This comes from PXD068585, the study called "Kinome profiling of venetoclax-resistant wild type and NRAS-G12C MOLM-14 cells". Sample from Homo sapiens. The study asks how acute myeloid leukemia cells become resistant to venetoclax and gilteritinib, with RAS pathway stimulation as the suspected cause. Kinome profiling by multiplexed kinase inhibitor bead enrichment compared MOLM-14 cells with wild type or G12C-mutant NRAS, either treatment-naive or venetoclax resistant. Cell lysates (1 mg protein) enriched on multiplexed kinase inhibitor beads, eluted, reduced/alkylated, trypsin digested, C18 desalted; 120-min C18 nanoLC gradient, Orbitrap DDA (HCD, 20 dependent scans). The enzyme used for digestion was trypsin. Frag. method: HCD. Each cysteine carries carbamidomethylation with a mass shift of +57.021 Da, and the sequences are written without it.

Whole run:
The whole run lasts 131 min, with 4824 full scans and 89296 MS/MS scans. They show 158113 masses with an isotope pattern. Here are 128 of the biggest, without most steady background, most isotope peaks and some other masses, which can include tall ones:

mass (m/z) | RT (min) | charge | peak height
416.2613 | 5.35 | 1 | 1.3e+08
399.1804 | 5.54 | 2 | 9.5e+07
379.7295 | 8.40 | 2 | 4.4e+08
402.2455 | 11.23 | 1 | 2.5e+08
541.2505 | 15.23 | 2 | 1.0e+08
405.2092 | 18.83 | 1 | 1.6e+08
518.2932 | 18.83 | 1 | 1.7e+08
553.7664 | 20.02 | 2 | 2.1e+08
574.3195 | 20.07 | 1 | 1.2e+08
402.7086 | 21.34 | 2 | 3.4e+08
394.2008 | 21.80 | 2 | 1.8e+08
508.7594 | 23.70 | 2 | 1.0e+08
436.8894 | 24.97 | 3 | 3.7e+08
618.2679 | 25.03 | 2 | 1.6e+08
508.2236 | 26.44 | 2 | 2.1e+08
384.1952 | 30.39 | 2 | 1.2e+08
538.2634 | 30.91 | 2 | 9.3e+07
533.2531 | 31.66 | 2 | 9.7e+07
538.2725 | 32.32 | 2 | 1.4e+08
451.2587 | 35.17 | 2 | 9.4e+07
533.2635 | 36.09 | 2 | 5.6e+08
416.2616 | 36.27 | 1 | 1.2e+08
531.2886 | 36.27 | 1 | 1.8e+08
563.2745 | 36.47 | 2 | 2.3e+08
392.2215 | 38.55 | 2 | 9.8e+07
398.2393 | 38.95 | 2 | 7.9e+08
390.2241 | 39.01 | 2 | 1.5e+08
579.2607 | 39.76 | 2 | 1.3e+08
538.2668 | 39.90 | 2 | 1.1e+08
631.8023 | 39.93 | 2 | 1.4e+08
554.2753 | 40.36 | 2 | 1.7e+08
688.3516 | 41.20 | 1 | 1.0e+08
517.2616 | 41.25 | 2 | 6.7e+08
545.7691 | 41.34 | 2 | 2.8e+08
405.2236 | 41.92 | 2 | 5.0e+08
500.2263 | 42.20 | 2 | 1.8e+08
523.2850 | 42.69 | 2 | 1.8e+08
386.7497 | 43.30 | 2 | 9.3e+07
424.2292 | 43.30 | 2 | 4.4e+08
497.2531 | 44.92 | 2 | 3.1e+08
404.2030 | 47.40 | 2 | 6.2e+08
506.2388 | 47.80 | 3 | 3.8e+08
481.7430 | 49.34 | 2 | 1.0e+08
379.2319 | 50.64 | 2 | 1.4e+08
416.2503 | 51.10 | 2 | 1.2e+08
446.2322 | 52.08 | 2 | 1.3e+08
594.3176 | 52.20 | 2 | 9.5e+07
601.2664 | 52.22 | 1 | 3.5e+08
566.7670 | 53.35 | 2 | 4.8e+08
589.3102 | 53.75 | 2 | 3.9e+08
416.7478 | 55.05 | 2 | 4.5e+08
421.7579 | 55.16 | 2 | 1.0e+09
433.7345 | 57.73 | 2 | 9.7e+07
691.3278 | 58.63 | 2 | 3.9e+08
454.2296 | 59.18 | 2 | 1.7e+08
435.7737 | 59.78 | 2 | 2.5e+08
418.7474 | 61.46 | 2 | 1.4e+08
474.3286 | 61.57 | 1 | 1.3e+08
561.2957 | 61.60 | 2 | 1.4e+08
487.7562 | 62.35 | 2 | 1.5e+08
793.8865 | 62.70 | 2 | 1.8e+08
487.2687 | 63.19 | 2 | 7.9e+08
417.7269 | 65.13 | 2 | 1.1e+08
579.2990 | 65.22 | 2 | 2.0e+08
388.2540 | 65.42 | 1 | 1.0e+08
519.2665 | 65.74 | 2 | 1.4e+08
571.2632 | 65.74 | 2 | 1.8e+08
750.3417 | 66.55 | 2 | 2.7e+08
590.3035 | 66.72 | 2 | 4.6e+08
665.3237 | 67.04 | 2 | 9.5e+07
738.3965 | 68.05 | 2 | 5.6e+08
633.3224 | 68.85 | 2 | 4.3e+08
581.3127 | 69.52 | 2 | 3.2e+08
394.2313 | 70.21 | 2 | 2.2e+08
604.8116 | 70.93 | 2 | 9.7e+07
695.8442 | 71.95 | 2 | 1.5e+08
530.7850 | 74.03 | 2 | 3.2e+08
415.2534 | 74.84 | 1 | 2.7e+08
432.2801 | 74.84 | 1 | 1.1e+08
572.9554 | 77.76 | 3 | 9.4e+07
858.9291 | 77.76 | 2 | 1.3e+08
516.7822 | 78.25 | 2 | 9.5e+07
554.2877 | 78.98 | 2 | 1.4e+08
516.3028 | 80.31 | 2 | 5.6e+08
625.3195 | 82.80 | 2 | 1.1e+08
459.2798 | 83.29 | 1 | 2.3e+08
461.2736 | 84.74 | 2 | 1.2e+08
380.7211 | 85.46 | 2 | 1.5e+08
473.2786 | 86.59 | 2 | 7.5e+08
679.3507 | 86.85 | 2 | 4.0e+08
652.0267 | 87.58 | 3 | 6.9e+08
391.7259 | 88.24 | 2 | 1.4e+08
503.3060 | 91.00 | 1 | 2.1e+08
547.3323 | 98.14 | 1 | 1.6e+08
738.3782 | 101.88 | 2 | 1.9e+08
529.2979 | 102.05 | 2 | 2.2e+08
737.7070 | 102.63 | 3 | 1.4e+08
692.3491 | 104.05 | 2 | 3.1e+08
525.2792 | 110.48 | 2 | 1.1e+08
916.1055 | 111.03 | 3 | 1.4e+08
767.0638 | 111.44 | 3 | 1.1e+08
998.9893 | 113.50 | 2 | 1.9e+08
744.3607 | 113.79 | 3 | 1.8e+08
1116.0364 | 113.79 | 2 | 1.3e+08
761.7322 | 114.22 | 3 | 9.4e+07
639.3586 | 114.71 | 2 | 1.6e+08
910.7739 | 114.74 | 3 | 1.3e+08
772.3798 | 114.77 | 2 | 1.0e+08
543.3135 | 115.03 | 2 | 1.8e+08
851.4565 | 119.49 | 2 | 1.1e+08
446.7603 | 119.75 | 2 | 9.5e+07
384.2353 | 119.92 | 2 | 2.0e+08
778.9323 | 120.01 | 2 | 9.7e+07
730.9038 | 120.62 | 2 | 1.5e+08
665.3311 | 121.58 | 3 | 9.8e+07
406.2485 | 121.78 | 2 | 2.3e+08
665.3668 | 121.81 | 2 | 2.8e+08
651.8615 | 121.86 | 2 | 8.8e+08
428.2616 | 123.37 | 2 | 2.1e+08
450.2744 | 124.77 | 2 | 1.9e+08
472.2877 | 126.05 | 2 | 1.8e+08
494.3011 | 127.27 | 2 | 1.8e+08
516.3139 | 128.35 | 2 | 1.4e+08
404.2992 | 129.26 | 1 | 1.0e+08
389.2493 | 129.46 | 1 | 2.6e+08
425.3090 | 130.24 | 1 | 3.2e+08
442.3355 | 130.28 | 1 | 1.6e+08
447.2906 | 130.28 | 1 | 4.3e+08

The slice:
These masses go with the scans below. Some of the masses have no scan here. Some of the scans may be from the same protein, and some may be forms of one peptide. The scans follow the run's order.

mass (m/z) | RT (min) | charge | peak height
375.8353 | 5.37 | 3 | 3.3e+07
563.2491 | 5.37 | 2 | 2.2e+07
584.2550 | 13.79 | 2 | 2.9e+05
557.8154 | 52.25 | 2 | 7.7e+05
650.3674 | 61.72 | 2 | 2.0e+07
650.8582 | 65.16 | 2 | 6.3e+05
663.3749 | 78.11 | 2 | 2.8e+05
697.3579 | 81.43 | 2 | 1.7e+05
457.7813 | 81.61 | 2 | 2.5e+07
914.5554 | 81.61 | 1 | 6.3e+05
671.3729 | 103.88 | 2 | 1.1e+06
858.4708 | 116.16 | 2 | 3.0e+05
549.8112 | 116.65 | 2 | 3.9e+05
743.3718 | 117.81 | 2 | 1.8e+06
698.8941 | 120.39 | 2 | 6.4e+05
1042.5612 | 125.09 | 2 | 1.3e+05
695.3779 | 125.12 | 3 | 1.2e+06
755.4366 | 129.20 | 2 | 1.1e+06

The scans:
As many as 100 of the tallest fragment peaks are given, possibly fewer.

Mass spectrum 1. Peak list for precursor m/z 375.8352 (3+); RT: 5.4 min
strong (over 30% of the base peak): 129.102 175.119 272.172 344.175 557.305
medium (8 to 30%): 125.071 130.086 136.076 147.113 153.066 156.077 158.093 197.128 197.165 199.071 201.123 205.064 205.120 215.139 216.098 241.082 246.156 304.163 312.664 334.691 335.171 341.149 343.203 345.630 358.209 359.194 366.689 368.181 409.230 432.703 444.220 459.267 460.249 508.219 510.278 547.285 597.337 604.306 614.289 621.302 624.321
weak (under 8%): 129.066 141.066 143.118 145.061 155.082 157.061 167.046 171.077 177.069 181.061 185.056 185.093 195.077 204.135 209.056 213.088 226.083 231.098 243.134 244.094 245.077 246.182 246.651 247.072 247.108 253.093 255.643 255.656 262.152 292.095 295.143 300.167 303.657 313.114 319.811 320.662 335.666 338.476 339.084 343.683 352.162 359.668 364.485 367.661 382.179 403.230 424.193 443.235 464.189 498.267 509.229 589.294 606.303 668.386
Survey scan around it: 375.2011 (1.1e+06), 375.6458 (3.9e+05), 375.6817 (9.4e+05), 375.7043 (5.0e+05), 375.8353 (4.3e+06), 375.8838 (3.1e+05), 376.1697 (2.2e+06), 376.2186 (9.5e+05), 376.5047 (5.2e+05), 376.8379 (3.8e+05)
Interpreted peaks: 175.12 [y1], 272.17 [y2], 409.23 [y3], 205.12 [y3++], 510.28 [y4], 255.64 [y4++], 624.32 [y5], 312.66 [y5++], 244.09 [b2], 158.09 [y1-NH3], 303.66 [y5-H2O++], 368.18 [y6-H2O++], 432.70 [y7-H2O++], 226.08 [b2-H2O], 216.10 [a2]
Call: NEEENTHPR [near certain]
From: Tyrosine-protein kinase Fes/Fps (FES, P07332)

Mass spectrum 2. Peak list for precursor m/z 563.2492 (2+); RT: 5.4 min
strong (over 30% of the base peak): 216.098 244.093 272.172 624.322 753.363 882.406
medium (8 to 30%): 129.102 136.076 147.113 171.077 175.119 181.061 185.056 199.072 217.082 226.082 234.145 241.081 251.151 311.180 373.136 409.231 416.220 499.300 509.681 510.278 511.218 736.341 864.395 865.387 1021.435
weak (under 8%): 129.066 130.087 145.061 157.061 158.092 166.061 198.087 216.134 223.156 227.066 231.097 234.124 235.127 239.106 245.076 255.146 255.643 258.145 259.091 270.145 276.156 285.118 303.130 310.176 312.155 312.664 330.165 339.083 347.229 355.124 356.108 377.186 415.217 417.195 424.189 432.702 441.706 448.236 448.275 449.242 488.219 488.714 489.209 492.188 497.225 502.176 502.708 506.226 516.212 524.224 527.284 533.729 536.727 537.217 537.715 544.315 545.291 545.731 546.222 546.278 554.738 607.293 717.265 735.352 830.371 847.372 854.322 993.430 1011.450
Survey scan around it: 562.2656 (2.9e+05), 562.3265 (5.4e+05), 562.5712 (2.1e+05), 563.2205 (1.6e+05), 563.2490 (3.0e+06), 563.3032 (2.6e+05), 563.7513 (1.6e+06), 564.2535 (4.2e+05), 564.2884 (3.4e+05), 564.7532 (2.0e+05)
Same neutral mass as scan 1, at another charge and at about the same time. Recurring here: that scan's b2, y1, y2, y3, y4, y4++, y5 and y5++.
Interpreted peaks: 175.12 [y1], 272.17 [y2], 409.23 [y3], 510.28 [y4], 255.64 [y4++], 624.32 [y5], 312.66 [y5++], 753.36 [y6], 377.19 [y6++], 882.41 [y7], 441.71 [y7++], 1011.45 [y8], 506.23 [y8++], 244.09 [b2], 373.14 [b3], 502.18 [b4], 717.27 [b6], 854.32 [b7], 158.09 [y1-NH3], 255.15 [y2-NH3], 607.29 [y5-NH3], 735.35 [y6-H2O], 736.34 [y6-NH3], 864.40 [y7-H2O], 865.39 [y7-NH3], 432.70 [y7-H2O++], 993.43 [y8-H2O], 497.23 [y8-H2O++], 226.08 [b2-H2O], 227.07 [b2-NH3], 355.12 [b3-H2O], 356.11 [b3-NH3], 216.10 [a2], 554.74 [p-NH3++], 231.10 [internal EE-CO], 241.08 [internal EE-H2O], 259.09 [internal EE]
Call: NEEENTHPR [near certain]
From: Tyrosine-protein kinase Fes/Fps (FES, P07332)

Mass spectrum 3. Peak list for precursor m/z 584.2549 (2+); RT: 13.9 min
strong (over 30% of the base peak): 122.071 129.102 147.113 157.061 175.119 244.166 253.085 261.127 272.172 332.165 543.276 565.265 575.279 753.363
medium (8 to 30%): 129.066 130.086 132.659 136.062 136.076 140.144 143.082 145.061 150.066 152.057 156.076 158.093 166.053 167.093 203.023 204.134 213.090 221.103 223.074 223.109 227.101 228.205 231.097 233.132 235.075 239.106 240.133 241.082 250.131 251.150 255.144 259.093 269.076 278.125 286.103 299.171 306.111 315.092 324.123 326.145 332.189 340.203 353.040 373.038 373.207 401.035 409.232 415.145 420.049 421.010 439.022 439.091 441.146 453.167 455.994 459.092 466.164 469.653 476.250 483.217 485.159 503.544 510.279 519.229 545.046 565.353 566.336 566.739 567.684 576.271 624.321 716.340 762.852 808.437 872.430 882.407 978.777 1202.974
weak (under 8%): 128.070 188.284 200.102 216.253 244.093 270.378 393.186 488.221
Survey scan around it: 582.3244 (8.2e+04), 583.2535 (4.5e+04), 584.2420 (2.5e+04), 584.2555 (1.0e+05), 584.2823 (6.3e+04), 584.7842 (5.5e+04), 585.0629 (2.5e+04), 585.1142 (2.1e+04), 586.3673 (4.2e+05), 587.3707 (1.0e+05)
Relative to scan 2, the neutral mass is about 42.01 Da heavier. Shared peaks include scan 2's y1, y2, y3, y4, y5, y6 and y7. Moved by the same mass: scan 2's b2 to 286.10, b3 to 415.15.
Interpreted peaks: 175.12 [y1], 272.17 [y2], 409.23 [y3], 510.28 [y4], 624.32 [y5], 753.36 [y6], 882.41 [y7], 157.06 [b1], 286.10 [b2], 415.15 [b3], 158.09 [y1-NH3], 255.14 [y2-NH3], 269.08 [b2-NH3], 129.07 [a1]
Call: [Acetyl]-NEEENTHPR [very likely]
From: Tyrosine-protein kinase Fes/Fps (FES, P07332)

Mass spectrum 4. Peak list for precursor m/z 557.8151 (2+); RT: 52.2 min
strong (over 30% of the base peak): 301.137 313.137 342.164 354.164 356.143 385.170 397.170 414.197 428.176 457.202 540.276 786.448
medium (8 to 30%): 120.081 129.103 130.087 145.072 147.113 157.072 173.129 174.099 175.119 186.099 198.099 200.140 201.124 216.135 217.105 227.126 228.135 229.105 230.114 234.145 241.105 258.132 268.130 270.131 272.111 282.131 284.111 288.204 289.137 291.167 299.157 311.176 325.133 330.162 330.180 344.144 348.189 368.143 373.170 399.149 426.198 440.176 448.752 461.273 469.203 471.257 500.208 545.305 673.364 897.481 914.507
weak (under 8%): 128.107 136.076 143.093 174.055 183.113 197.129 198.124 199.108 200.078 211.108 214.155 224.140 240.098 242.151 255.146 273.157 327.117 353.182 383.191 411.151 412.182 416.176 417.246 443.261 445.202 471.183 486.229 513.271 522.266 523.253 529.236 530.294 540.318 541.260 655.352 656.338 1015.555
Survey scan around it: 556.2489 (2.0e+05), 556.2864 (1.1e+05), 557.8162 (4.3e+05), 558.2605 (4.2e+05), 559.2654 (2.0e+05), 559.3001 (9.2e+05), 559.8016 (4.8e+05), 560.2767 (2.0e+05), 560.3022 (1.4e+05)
Interpreted peaks: 175.12 [y1], 288.20 [y2], 417.25 [y3], 545.31 [y4], 273.16 [y4++], 673.36 [y5], 786.45 [y6], 914.51 [y7], 1015.56 [y8], 201.12 [b2], 655.35 [y5-H2O], 656.34 [y5-NH3], 897.48 [y7-NH3], 448.75 [y7-H2O++], 183.11 [b2-H2O], 173.13 [a2]
Call: VTQLQQELR [very likely]
From: Tyrosine-protein kinase Fes/Fps (FES, P07332)

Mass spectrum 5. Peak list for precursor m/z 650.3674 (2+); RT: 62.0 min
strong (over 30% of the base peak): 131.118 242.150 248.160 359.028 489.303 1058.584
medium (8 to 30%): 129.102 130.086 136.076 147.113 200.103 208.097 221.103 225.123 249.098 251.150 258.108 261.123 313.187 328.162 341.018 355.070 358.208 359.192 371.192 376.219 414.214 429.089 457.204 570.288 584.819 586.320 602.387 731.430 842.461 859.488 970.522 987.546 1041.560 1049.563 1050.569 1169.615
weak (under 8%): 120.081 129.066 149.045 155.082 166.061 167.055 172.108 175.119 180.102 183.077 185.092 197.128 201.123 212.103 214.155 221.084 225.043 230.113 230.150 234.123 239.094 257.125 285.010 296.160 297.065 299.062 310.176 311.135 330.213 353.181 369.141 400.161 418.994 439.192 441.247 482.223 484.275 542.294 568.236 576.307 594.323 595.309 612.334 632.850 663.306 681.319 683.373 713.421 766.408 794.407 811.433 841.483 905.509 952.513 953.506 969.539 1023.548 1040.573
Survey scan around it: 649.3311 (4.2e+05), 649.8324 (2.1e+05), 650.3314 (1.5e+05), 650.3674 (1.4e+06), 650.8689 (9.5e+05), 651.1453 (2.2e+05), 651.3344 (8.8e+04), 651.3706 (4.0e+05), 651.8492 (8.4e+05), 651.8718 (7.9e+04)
Interpreted peaks: 147.11 [y1], 248.16 [y2], 376.22 [y3], 489.30 [y4], 602.39 [y5], 731.43 [y6], 859.49 [y7], 987.55 [y8], 1058.58 [y9], 242.15 [b2], 313.19 [b3], 441.25 [b4], 811.43 [b7], 129.10 [y1-H2O], 130.09 [y1-NH3], 230.15 [y2-H2O], 358.21 [y3-H2O], 359.19 [y3-NH3], 713.42 [y6-H2O], 841.48 [y7-H2O], 842.46 [y7-NH3], 969.54 [y8-H2O], 970.52 [y8-NH3], 1040.57 [y9-H2O], 1041.56 [y9-NH3], 1169.62 [y10-NH3], 584.82 [y10-H2O++], 225.12 [b2-NH3], 296.16 [b3-NH3], 681.32 [b6-NH3], 794.41 [b7-NH3], 214.16 [a2], 172.11 [internal QA-CO], 200.10 [internal QA], 212.10 [internal QT-H2O], 230.11 [internal QT], 257.13 [internal QQ], 258.11 [internal QE], 328.16 [internal QAQ], 353.18 [internal QEL-H2O], 371.19 [internal QEL], 457.20 [internal AQQE], 484.28 [internal QELL]
Call: LQAQQELLQTK [near certain]
From: Tyrosine-protein kinase Fes/Fps (FES, P07332)

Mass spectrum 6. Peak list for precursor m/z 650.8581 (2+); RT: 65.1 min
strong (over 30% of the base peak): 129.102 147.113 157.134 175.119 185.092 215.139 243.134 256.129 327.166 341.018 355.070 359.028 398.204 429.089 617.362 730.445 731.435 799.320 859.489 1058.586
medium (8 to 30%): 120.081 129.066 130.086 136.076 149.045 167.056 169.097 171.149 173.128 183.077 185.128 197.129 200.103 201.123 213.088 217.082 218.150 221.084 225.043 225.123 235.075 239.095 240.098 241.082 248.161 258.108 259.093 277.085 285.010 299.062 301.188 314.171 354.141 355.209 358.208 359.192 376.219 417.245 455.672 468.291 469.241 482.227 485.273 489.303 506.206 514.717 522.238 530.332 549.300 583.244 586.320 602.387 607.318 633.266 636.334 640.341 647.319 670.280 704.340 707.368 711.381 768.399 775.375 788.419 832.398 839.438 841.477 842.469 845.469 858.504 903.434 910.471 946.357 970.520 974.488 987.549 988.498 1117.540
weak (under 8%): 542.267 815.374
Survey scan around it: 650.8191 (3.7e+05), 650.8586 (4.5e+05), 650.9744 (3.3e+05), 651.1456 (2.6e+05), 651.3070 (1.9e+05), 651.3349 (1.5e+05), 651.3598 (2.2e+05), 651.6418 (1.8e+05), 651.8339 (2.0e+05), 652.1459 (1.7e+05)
Compared with scan 5, this peptide measures about 0.98 Da heavier. Recurring here: that scan's y2, y3, y4, y5, y6, y7, y8 and y9. Shifted by that mass: that scan's b2 to 243.13, b3 to 314.17.
Interpreted peaks: 147.11 [y1], 248.16 [y2], 376.22 [y3], 489.30 [y4], 602.39 [y5], 731.44 [y6], 859.49 [y7], 987.55 [y8], 1058.59 [y9], 243.13 [b2], 314.17 [b3], 129.10 [y1-H2O], 130.09 [y1-NH3], 358.21 [y3-H2O], 359.19 [y3-NH3], 841.48 [y7-H2O], 842.47 [y7-NH3], 970.52 [y8-NH3], 485.27 [y8-H2O++], 225.12 [b2-H2O], 215.14 [a2]
Call: LQ[Deamidated]AQQELLQTK [near certain]
From: Tyrosine-protein kinase Fes/Fps (FES, P07332)

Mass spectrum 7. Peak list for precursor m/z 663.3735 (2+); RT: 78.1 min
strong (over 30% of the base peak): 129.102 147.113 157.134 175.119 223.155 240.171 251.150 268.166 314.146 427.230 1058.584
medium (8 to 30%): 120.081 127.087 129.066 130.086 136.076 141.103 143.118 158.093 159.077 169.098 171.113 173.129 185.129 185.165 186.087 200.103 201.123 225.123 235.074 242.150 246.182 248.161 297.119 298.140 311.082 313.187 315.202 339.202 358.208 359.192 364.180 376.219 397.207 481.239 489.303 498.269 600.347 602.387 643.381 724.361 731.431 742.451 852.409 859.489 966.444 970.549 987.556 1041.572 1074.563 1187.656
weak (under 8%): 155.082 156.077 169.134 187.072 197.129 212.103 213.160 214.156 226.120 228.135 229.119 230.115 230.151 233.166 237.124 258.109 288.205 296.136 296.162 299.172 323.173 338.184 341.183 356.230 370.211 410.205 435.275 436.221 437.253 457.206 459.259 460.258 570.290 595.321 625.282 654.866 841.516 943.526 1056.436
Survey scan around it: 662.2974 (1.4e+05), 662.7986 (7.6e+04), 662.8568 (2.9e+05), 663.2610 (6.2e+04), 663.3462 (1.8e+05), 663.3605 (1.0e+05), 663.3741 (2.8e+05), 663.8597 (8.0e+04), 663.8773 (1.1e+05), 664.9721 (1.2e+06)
Against scan 5, this peptide measures about 26.01 Da heavier. Recurring here: scan 5's y2, y3, y4, y5, y6, y7, y8 and y9. Shifted by that mass: that scan's b2 to 268.17, b3 to 339.20.
Interpreted peaks: 147.11 [y1], 248.16 [y2], 376.22 [y3], 489.30 [y4], 602.39 [y5], 731.43 [y6], 859.49 [y7], 987.56 [y8], 1058.58 [y9], 268.17 [b2], 339.20 [b3], 595.32 [b5], 724.36 [b6], 129.10 [y1-H2O], 130.09 [y1-NH3], 230.15 [y2-H2O], 358.21 [y3-H2O], 359.19 [y3-NH3], 240.17 [a2], 654.87 [p-NH3++], 457.21 [internal AQQE]
Call: [Delta:H(2)C(2)]-LQAQQELLQTK [very likely]
From: Tyrosine-protein kinase Fes/Fps (FES, P07332)

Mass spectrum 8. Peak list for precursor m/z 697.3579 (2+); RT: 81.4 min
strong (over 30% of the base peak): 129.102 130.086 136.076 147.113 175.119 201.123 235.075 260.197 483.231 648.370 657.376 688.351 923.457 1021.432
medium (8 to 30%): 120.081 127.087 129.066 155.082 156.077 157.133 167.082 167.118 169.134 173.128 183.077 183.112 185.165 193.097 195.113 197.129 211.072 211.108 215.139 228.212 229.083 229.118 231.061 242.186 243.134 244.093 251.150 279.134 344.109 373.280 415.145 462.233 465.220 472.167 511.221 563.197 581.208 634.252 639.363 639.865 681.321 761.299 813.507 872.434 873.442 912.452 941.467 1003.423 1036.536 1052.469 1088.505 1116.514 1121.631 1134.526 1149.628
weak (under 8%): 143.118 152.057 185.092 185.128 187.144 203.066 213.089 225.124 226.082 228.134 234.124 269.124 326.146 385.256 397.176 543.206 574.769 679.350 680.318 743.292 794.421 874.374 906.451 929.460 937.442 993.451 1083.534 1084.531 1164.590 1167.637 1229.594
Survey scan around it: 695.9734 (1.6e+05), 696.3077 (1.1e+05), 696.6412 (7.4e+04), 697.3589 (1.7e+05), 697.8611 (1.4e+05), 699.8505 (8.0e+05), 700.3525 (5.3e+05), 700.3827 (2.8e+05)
Interpreted peaks: 147.11 [y1], 260.20 [y2], 373.28 [y3], 813.51 [y7], 244.09 [b3], 581.21 [b5], 1021.43 [b9], 511.22 [b9++], 1134.53 [b10], 129.10 [y1-H2O], 130.09 [y1-NH3], 242.19 [y2-H2O], 226.08 [b3-H2O], 483.23 [b5-H3PO4], 563.20 [b5-H2O], 761.30 [b7-H2O], 794.42 [b8-H3PO4], 874.37 [b8-H2O], 923.46 [b9-H3PO4], 1003.42 [b9-H2O], 462.23 [b9-H3PO4++], 1036.54 [b10-H3PO4], 1116.51 [b10-H2O], 1149.63 [b11-H3PO4], 1229.59 [b11-H2O], 648.37 [p-H3PO4++], 688.35 [p-H2O++], 187.14 [internal TL-CO], 197.13 [internal TL-H2O], 215.14 [internal TL], 225.12 [internal LE-H2O], 243.13 [internal LE]
Call: EGGRT[Phospho]PTLEILK [likely]
From: Tyrosine-protein kinase Fes/Fps (FES, P07332), if the peptide is right

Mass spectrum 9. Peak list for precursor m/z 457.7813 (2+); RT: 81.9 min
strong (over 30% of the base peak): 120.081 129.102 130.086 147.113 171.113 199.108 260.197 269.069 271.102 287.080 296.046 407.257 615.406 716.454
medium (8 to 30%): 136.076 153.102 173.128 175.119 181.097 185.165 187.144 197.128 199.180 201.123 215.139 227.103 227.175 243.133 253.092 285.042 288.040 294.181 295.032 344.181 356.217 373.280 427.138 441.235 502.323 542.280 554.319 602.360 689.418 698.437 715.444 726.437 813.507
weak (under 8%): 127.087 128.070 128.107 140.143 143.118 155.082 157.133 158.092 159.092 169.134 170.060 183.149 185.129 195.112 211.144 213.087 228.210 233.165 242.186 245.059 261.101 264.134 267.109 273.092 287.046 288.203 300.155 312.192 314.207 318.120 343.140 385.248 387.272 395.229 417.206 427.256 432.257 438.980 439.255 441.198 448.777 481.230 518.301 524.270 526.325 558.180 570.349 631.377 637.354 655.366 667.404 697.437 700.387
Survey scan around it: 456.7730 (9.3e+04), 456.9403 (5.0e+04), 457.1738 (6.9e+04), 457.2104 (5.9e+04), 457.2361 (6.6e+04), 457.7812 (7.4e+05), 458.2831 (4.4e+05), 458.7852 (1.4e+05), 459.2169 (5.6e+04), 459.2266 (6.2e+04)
Interpreted peaks: 147.11 [y1], 260.20 [y2], 373.28 [y3], 502.32 [y4], 615.41 [y5], 716.45 [y6], 813.51 [y7], 407.26 [y7++], 199.11 [b2], 300.16 [b3], 542.28 [b5], 655.37 [b6], 129.10 [y1-H2O], 130.09 [y1-NH3], 242.19 [y2-H2O], 698.44 [y6-H2O], 181.10 [b2-H2O], 395.23 [b4-H2O], 524.27 [b5-H2O], 637.35 [b6-H2O], 171.11 [a2], 448.78 [p-H2O++], 294.18 [internal PTL-H2O], 312.19 [internal PTL], 344.18 [internal TLE], 356.22 [internal LEI], 441.24 [internal PTLE], 554.32 [internal PTLEI], 667.40 [internal PTLEIL]
Call: TPTLEILK [near certain]
From: Tyrosine-protein kinase Fes/Fps (FES, P07332)

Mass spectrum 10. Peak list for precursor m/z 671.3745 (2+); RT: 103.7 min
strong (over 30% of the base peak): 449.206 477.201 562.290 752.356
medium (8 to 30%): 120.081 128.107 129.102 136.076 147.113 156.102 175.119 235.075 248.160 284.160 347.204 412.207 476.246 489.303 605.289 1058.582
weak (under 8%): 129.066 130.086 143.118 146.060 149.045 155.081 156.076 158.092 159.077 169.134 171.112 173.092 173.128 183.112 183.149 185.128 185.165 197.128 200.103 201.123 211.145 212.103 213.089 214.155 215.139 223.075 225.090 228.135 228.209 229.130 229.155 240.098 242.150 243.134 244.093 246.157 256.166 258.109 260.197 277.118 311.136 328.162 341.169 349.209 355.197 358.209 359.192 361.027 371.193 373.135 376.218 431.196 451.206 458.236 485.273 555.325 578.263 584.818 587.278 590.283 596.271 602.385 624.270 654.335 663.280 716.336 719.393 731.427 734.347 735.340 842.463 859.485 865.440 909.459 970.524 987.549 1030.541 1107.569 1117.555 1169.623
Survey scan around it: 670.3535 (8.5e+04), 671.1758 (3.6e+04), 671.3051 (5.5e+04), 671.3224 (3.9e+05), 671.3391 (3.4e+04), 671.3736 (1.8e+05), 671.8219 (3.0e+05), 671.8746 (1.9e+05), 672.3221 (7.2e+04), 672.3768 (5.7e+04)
Compared with scan 5, this peptide measures about 42.01 Da heavier. Recurring here: that scan's y2, y3, y4, y5, y6, y7, y8 and y9. Moved by the same mass: that scan's b2 to 284.16, b3 to 355.20.
Interpreted peaks: 147.11 [y1], 248.16 [y2], 376.22 [y3], 489.30 [y4], 602.39 [y5], 731.43 [y6], 859.49 [y7], 987.55 [y8], 1058.58 [y9], 156.10 [b1], 284.16 [b2], 355.20 [b3], 129.10 [y1-H2O], 130.09 [y1-NH3], 358.21 [y3-H2O], 359.19 [y3-NH3], 842.46 [y7-NH3], 970.52 [y8-NH3], 485.27 [y8-H2O++], 1169.62 [y10-NH3], 584.82 [y10-H2O++], 128.11 [a1], 256.17 [a2]
Call: [Acetyl]-LQAQQELLQTK [very likely]
From: Tyrosine-protein kinase Fes/Fps (FES, P07332)

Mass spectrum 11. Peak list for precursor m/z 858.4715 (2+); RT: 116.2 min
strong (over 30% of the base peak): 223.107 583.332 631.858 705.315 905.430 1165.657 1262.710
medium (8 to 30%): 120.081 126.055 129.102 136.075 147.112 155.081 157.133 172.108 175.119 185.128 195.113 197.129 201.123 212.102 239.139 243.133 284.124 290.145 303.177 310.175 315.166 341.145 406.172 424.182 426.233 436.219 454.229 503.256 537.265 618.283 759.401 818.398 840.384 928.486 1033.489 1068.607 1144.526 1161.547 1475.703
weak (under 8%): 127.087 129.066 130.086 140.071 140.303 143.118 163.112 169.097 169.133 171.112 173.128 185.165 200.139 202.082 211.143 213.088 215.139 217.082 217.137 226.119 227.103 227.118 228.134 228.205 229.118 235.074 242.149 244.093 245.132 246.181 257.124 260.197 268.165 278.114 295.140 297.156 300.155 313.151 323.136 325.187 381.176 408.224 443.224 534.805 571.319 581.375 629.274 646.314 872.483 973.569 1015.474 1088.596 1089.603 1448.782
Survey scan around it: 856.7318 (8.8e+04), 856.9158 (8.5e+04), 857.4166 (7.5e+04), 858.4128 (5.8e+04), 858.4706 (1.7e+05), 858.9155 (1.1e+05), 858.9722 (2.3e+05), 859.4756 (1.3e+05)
Interpreted peaks: 175.12 [y1], 290.15 [y2], 646.31 [y5], 759.40 [y6], 872.48 [y7], 1068.61 [y9], 534.81 [y9++], 1165.66 [y10], 583.33 [y10++], 1262.71 [y11], 631.86 [y11++], 1448.78 [y13], 171.11 [b2], 268.17 [b3], 325.19 [b4], 454.23 [b5], 436.22 [b5-H2O], 143.12 [a2], 426.23 [a5], 212.10 [internal GPG], 284.12 [internal PGE], 341.15 [internal GPGE], 381.18 [internal PGEP]
Call: LGPGEPPPVLLLQDDR [near certain]
From: Tyrosine-protein kinase Fes/Fps (FES, P07332)

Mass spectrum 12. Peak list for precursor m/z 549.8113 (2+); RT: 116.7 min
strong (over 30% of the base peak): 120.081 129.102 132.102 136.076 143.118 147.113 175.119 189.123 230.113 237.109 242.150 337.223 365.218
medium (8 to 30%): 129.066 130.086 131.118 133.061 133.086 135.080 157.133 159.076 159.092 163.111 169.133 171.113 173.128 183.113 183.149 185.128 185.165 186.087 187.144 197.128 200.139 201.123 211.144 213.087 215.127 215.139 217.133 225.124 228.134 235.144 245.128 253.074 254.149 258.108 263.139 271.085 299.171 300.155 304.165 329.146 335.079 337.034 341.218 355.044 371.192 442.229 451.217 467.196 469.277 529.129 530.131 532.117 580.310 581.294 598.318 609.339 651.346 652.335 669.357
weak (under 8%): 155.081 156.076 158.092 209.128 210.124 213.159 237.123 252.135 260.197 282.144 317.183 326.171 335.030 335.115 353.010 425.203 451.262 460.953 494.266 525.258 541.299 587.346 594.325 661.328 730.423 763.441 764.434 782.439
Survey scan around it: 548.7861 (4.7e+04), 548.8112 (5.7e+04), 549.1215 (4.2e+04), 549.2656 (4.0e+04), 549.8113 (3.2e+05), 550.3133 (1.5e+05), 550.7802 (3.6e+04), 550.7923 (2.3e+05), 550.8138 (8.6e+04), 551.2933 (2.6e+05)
Interpreted peaks: 132.10 [y1], 189.12 [y2], 317.18 [y3], 228.13 [b2], 341.22 [b3], 469.28 [b4], 598.32 [b5], 669.36 [b6], 782.44 [b7], 171.11 [y2-H2O], 299.17 [y3-H2O], 300.16 [y3-NH3], 210.12 [b2-H2O], 451.26 [b4-H2O], 580.31 [b5-H2O], 581.29 [b5-NH3], 651.35 [b6-H2O], 652.34 [b6-NH3], 764.43 [b7-H2O], 200.14 [a2], 541.30 [p-NH3++]
Call: QVLQEALQGL [near certain]
From: Tyrosine-protein kinase Fes/Fps (FES, P07332)

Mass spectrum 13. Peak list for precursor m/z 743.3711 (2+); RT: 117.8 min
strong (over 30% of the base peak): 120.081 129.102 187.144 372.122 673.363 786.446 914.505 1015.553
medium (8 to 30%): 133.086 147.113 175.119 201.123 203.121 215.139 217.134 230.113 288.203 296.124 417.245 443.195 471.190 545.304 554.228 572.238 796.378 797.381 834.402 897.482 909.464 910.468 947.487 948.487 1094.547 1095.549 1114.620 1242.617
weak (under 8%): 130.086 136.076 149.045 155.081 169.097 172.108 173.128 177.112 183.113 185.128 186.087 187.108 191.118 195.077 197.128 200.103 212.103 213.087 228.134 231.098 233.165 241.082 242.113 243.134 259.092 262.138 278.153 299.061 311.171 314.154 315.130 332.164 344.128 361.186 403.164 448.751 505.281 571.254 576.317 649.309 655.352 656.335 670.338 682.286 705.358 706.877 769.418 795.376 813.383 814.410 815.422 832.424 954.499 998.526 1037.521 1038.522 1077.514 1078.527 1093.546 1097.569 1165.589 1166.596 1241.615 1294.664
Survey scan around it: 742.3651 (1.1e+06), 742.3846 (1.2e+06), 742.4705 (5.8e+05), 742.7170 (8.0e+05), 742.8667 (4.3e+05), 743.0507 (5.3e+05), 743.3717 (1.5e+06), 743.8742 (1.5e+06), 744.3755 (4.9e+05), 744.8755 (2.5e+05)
Against scan 4, this peptide measures about 371.11 Da heavier. Shared peaks include that scan's y1, y2, y3, y4, y5, y6, y7 and y8. Moved by the same mass: that scan's b2 to 572.24 (b5 here).
Interpreted peaks: 175.12 [y1], 288.20 [y2], 417.25 [y3], 545.30 [y4], 673.36 [y5], 786.45 [y6], 914.51 [y7], 1015.55 [y8], 1114.62 [y9], 241.08 [b2], 372.12 [b3], 471.19 [b4], 572.24 [b5], 813.38 [b7], 655.35 [y5-H2O], 656.34 [y5-NH3], 769.42 [y6-NH3], 897.48 [y7-NH3], 448.75 [y7-H2O++], 998.53 [y8-NH3], 554.23 [b5-H2O], 682.29 [b6-H2O], 795.38 [b7-H2O], 213.09 [a2], 344.13 [a3], 443.20 [a4], 173.13 [internal VT-CO], 183.11 [internal VT-H2O], 201.12 [internal VT], 212.10 [internal TQ-H2O], 230.11 [internal TQ], 243.13 [internal EL], 314.15 [internal MVT-H2O], 332.16 [internal MVT]
Call: [Gln->pyro-Glu]-QEMVTQLQQELR [near certain]
From: Tyrosine-protein kinase Fes/Fps (FES, P07332)
Likely co-fragmented peptide: TLKPGTM[Oxidation]SVQAFLEEANLMK [z=3] - 147.11 [y1], 215.14 [b2], 278.15 [y2], 505.28 [y4], 576.32 [y5], 705.36 [y6], 832.42 [b8], 834.40 [y7], 947.49 [y8], 1094.55 [y9], 1165.59 [y10]

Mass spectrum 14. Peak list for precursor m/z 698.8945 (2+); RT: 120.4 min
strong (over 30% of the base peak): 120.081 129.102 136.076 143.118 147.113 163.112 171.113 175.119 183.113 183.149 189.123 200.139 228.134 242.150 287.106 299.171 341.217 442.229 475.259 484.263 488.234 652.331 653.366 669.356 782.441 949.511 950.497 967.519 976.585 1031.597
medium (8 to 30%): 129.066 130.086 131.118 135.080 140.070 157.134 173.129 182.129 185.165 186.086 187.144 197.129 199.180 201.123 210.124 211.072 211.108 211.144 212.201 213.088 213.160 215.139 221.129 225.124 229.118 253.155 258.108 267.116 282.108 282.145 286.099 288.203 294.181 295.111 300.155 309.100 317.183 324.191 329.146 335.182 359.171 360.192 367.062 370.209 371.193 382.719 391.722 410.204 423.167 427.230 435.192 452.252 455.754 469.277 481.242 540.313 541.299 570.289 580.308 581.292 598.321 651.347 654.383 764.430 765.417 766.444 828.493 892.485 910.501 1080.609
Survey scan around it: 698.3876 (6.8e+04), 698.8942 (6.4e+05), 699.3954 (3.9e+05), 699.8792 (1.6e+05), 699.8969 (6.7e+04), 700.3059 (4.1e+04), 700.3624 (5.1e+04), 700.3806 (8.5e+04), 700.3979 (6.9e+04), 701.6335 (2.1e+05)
Compared with scan 12, the neutral mass is about 298.17 Da heavier. Shared peaks include that scan's b2, b3, b4, b5, b6 and b7.
Interpreted peaks: 189.12 [y2], 317.18 [y3], 228.13 [b2], 341.22 [b3], 469.28 [b4], 598.32 [b5], 669.36 [b6], 782.44 [b7], 910.50 [b8], 967.52 [b9], 1080.61 [b10], 171.11 [y2-H2O], 299.17 [y3-H2O], 300.16 [y3-NH3], 210.12 [b2-H2O], 211.11 [b2-NH3], 324.19 [b3-NH3], 452.25 [b4-NH3], 580.31 [b5-H2O], 581.29 [b5-NH3], 651.35 [b6-H2O], 652.33 [b6-NH3], 764.43 [b7-H2O], 765.42 [b7-NH3], 892.49 [b8-H2O], 949.51 [b9-H2O], 950.50 [b9-NH3], 200.14 [a2], 329.15 [internal QEA], 370.21 [internal ALQG], 371.19 [internal LQE], 427.23 [internal QGLQ], 442.23 [internal LQEA]
Call: QVLQEALQGLQVA [near certain]
From: Tyrosine-protein kinase Fes/Fps (FES, P07332)

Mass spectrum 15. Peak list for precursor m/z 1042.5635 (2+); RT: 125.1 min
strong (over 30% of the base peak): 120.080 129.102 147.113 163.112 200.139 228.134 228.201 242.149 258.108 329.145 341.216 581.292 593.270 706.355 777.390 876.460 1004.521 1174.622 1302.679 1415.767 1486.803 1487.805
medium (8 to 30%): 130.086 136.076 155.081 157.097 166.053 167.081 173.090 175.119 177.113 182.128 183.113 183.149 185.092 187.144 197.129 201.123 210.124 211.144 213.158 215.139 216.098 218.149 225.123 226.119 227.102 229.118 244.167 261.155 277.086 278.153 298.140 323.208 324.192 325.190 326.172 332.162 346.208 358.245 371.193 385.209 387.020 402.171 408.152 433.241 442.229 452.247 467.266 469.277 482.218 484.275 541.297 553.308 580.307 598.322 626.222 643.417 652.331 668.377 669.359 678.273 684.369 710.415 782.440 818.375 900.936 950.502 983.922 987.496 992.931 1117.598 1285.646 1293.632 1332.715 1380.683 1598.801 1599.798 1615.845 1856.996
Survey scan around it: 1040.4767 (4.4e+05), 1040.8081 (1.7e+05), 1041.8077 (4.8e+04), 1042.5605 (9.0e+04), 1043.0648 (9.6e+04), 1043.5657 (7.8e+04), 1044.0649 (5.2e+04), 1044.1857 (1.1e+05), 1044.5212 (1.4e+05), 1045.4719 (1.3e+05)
Against scan 14, this peptide measures about 687.34 Da heavier. The peaks in common include scan 14's b2, b3, b4, b5, b6 and b7. Moved by the same mass: that scan's y2 to 876.46 (y8 here), y3 to 1004.52 (y9 here).
Interpreted peaks: 147.11 [y1], 218.15 [y2], 346.21 [y3], 433.24 [y4], 593.27 [y5], 706.36 [y6], 777.39 [y7], 876.46 [y8], 1004.52 [y9], 1117.60 [y10], 1174.62 [y11], 1302.68 [y12], 1415.77 [y13], 1486.80 [y14], 1615.85 [y15], 1857.00 [y17], 228.13 [b2], 341.22 [b3], 469.28 [b4], 598.32 [b5], 669.36 [b6], 782.44 [b7], 129.10 [y1-H2O], 130.09 [y1-NH3], 201.12 [y2-NH3], 987.50 [y9-NH3], 1285.65 [y12-NH3], 210.12 [b2-H2O], 323.21 [b3-H2O], 324.19 [b3-NH3], 452.25 [b4-NH3], 580.31 [b5-H2O], 581.29 [b5-NH3], 652.33 [b6-NH3], 950.50 [b9-NH3], 200.14 [a2], 213.16 [internal VL], 216.10 [internal SQ], 242.15 [internal LQ], 258.11 [internal QE], 329.15 [internal QEA], 371.19 [internal LQE], 442.23 [internal LQEA], 1487.81 [y14 13C]
Call: QVLQEALQGLQVALCSQAK [near certain]
From: Tyrosine-protein kinase Fes/Fps (FES, P07332)

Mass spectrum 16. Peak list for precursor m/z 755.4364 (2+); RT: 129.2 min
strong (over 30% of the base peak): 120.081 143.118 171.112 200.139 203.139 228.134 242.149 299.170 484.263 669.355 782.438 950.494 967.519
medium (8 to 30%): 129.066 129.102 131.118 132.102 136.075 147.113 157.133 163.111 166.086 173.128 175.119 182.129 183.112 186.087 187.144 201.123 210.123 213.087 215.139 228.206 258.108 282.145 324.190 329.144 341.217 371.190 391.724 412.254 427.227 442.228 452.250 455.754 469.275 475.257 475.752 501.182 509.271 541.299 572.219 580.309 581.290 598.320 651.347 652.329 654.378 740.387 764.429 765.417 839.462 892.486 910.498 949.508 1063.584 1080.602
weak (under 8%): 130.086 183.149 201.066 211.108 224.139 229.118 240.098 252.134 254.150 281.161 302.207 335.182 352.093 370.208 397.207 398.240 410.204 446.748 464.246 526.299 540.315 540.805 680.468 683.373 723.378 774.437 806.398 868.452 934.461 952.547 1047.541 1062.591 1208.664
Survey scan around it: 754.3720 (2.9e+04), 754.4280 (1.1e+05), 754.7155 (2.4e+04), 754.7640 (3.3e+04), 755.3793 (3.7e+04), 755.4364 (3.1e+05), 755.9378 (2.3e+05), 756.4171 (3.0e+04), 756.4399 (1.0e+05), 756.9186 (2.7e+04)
Compared with scan 14, the neutral mass is about 113.08 Da heavier. Recurring here: that scan's b3, b4, b5, b6, b7, b8, b9 and b10. Moved by the same mass: that scan's y2 to 302.21 (y3 here).
Interpreted peaks: 132.10 [y1], 203.14 [y2], 302.21 [y3], 228.13 [b2], 341.22 [b3], 469.28 [b4], 598.32 [b5], 669.36 [b6], 782.44 [b7], 910.50 [b8], 967.52 [b9], 1080.60 [b10], 1208.66 [b11], 412.25 [y4-H2O], 210.12 [b2-H2O], 211.11 [b2-NH3], 324.19 [b3-NH3], 452.25 [b4-NH3], 580.31 [b5-H2O], 581.29 [b5-NH3], 651.35 [b6-H2O], 652.33 [b6-NH3], 764.43 [b7-H2O], 765.42 [b7-NH3], 892.49 [b8-H2O], 949.51 [b9-H2O], 950.49 [b9-NH3], 1062.59 [b10-H2O], 1063.58 [b10-NH3], 200.14 [a2], 143.12 [internal GL-CO], 171.11 [internal GL], 186.09 [internal QG], 240.10 [internal QE-H2O], 242.15 [internal LQ], 258.11 [internal QE], 299.17 [internal LQG], 329.14 [internal QEA], 370.21 [internal ALQG], 371.19 [internal LQE], 398.24 [internal GLQV], 427.23 [internal QGLQ], 442.23 [internal LQEA]
Call: QVLQEALQGLQVAL [near certain]
From: Tyrosine-protein kinase Fes/Fps (FES, P07332)

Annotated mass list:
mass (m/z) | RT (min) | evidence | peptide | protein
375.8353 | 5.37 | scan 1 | NEEENTHPR | FES
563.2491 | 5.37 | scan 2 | NEEENTHPR | FES
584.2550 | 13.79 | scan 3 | [Acetyl]-NEEENTHPR | FES
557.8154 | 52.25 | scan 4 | VTQLQQELR | FES
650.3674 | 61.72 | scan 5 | LQAQQELLQTK | FES
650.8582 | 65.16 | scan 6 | LQ[Deamidated]AQQELLQTK | FES
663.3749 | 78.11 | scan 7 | [Delta:H(2)C(2)]-LQAQQELLQTK | FES
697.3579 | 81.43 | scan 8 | EGGRT[Phospho]PTLEILK (uncertain) | FES, if the peptide is right
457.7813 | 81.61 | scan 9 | TPTLEILK | FES
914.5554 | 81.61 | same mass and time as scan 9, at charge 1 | TPTLEILK | FES
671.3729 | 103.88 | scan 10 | [Acetyl]-LQAQQELLQTK | FES
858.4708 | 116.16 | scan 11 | LGPGEPPPVLLLQDDR | FES
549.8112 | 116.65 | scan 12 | QVLQEALQGL | FES
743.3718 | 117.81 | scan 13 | [Gln->pyro-Glu]-QEMVTQLQQELR | FES
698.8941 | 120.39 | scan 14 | QVLQEALQGLQVA | FES
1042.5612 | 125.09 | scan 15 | QVLQEALQGLQVALCSQAK | FES
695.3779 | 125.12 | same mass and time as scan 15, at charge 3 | QVLQEALQGLQVALCSQAK | FES
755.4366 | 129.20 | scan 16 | QVLQEALQGLQVAL | FES

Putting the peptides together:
- Scans 1, 2, 3, 4, 5, 6, 7, 9, 10, 11, 12, 13, 14, 15 and 16: 10 peptides of Tyrosine-protein kinase Fes/Fps (FES, P07332). These scans cover residues 328-348, 358-387, 391-406 and 421-428 of its 822 residues. Scan 8 may belong here too.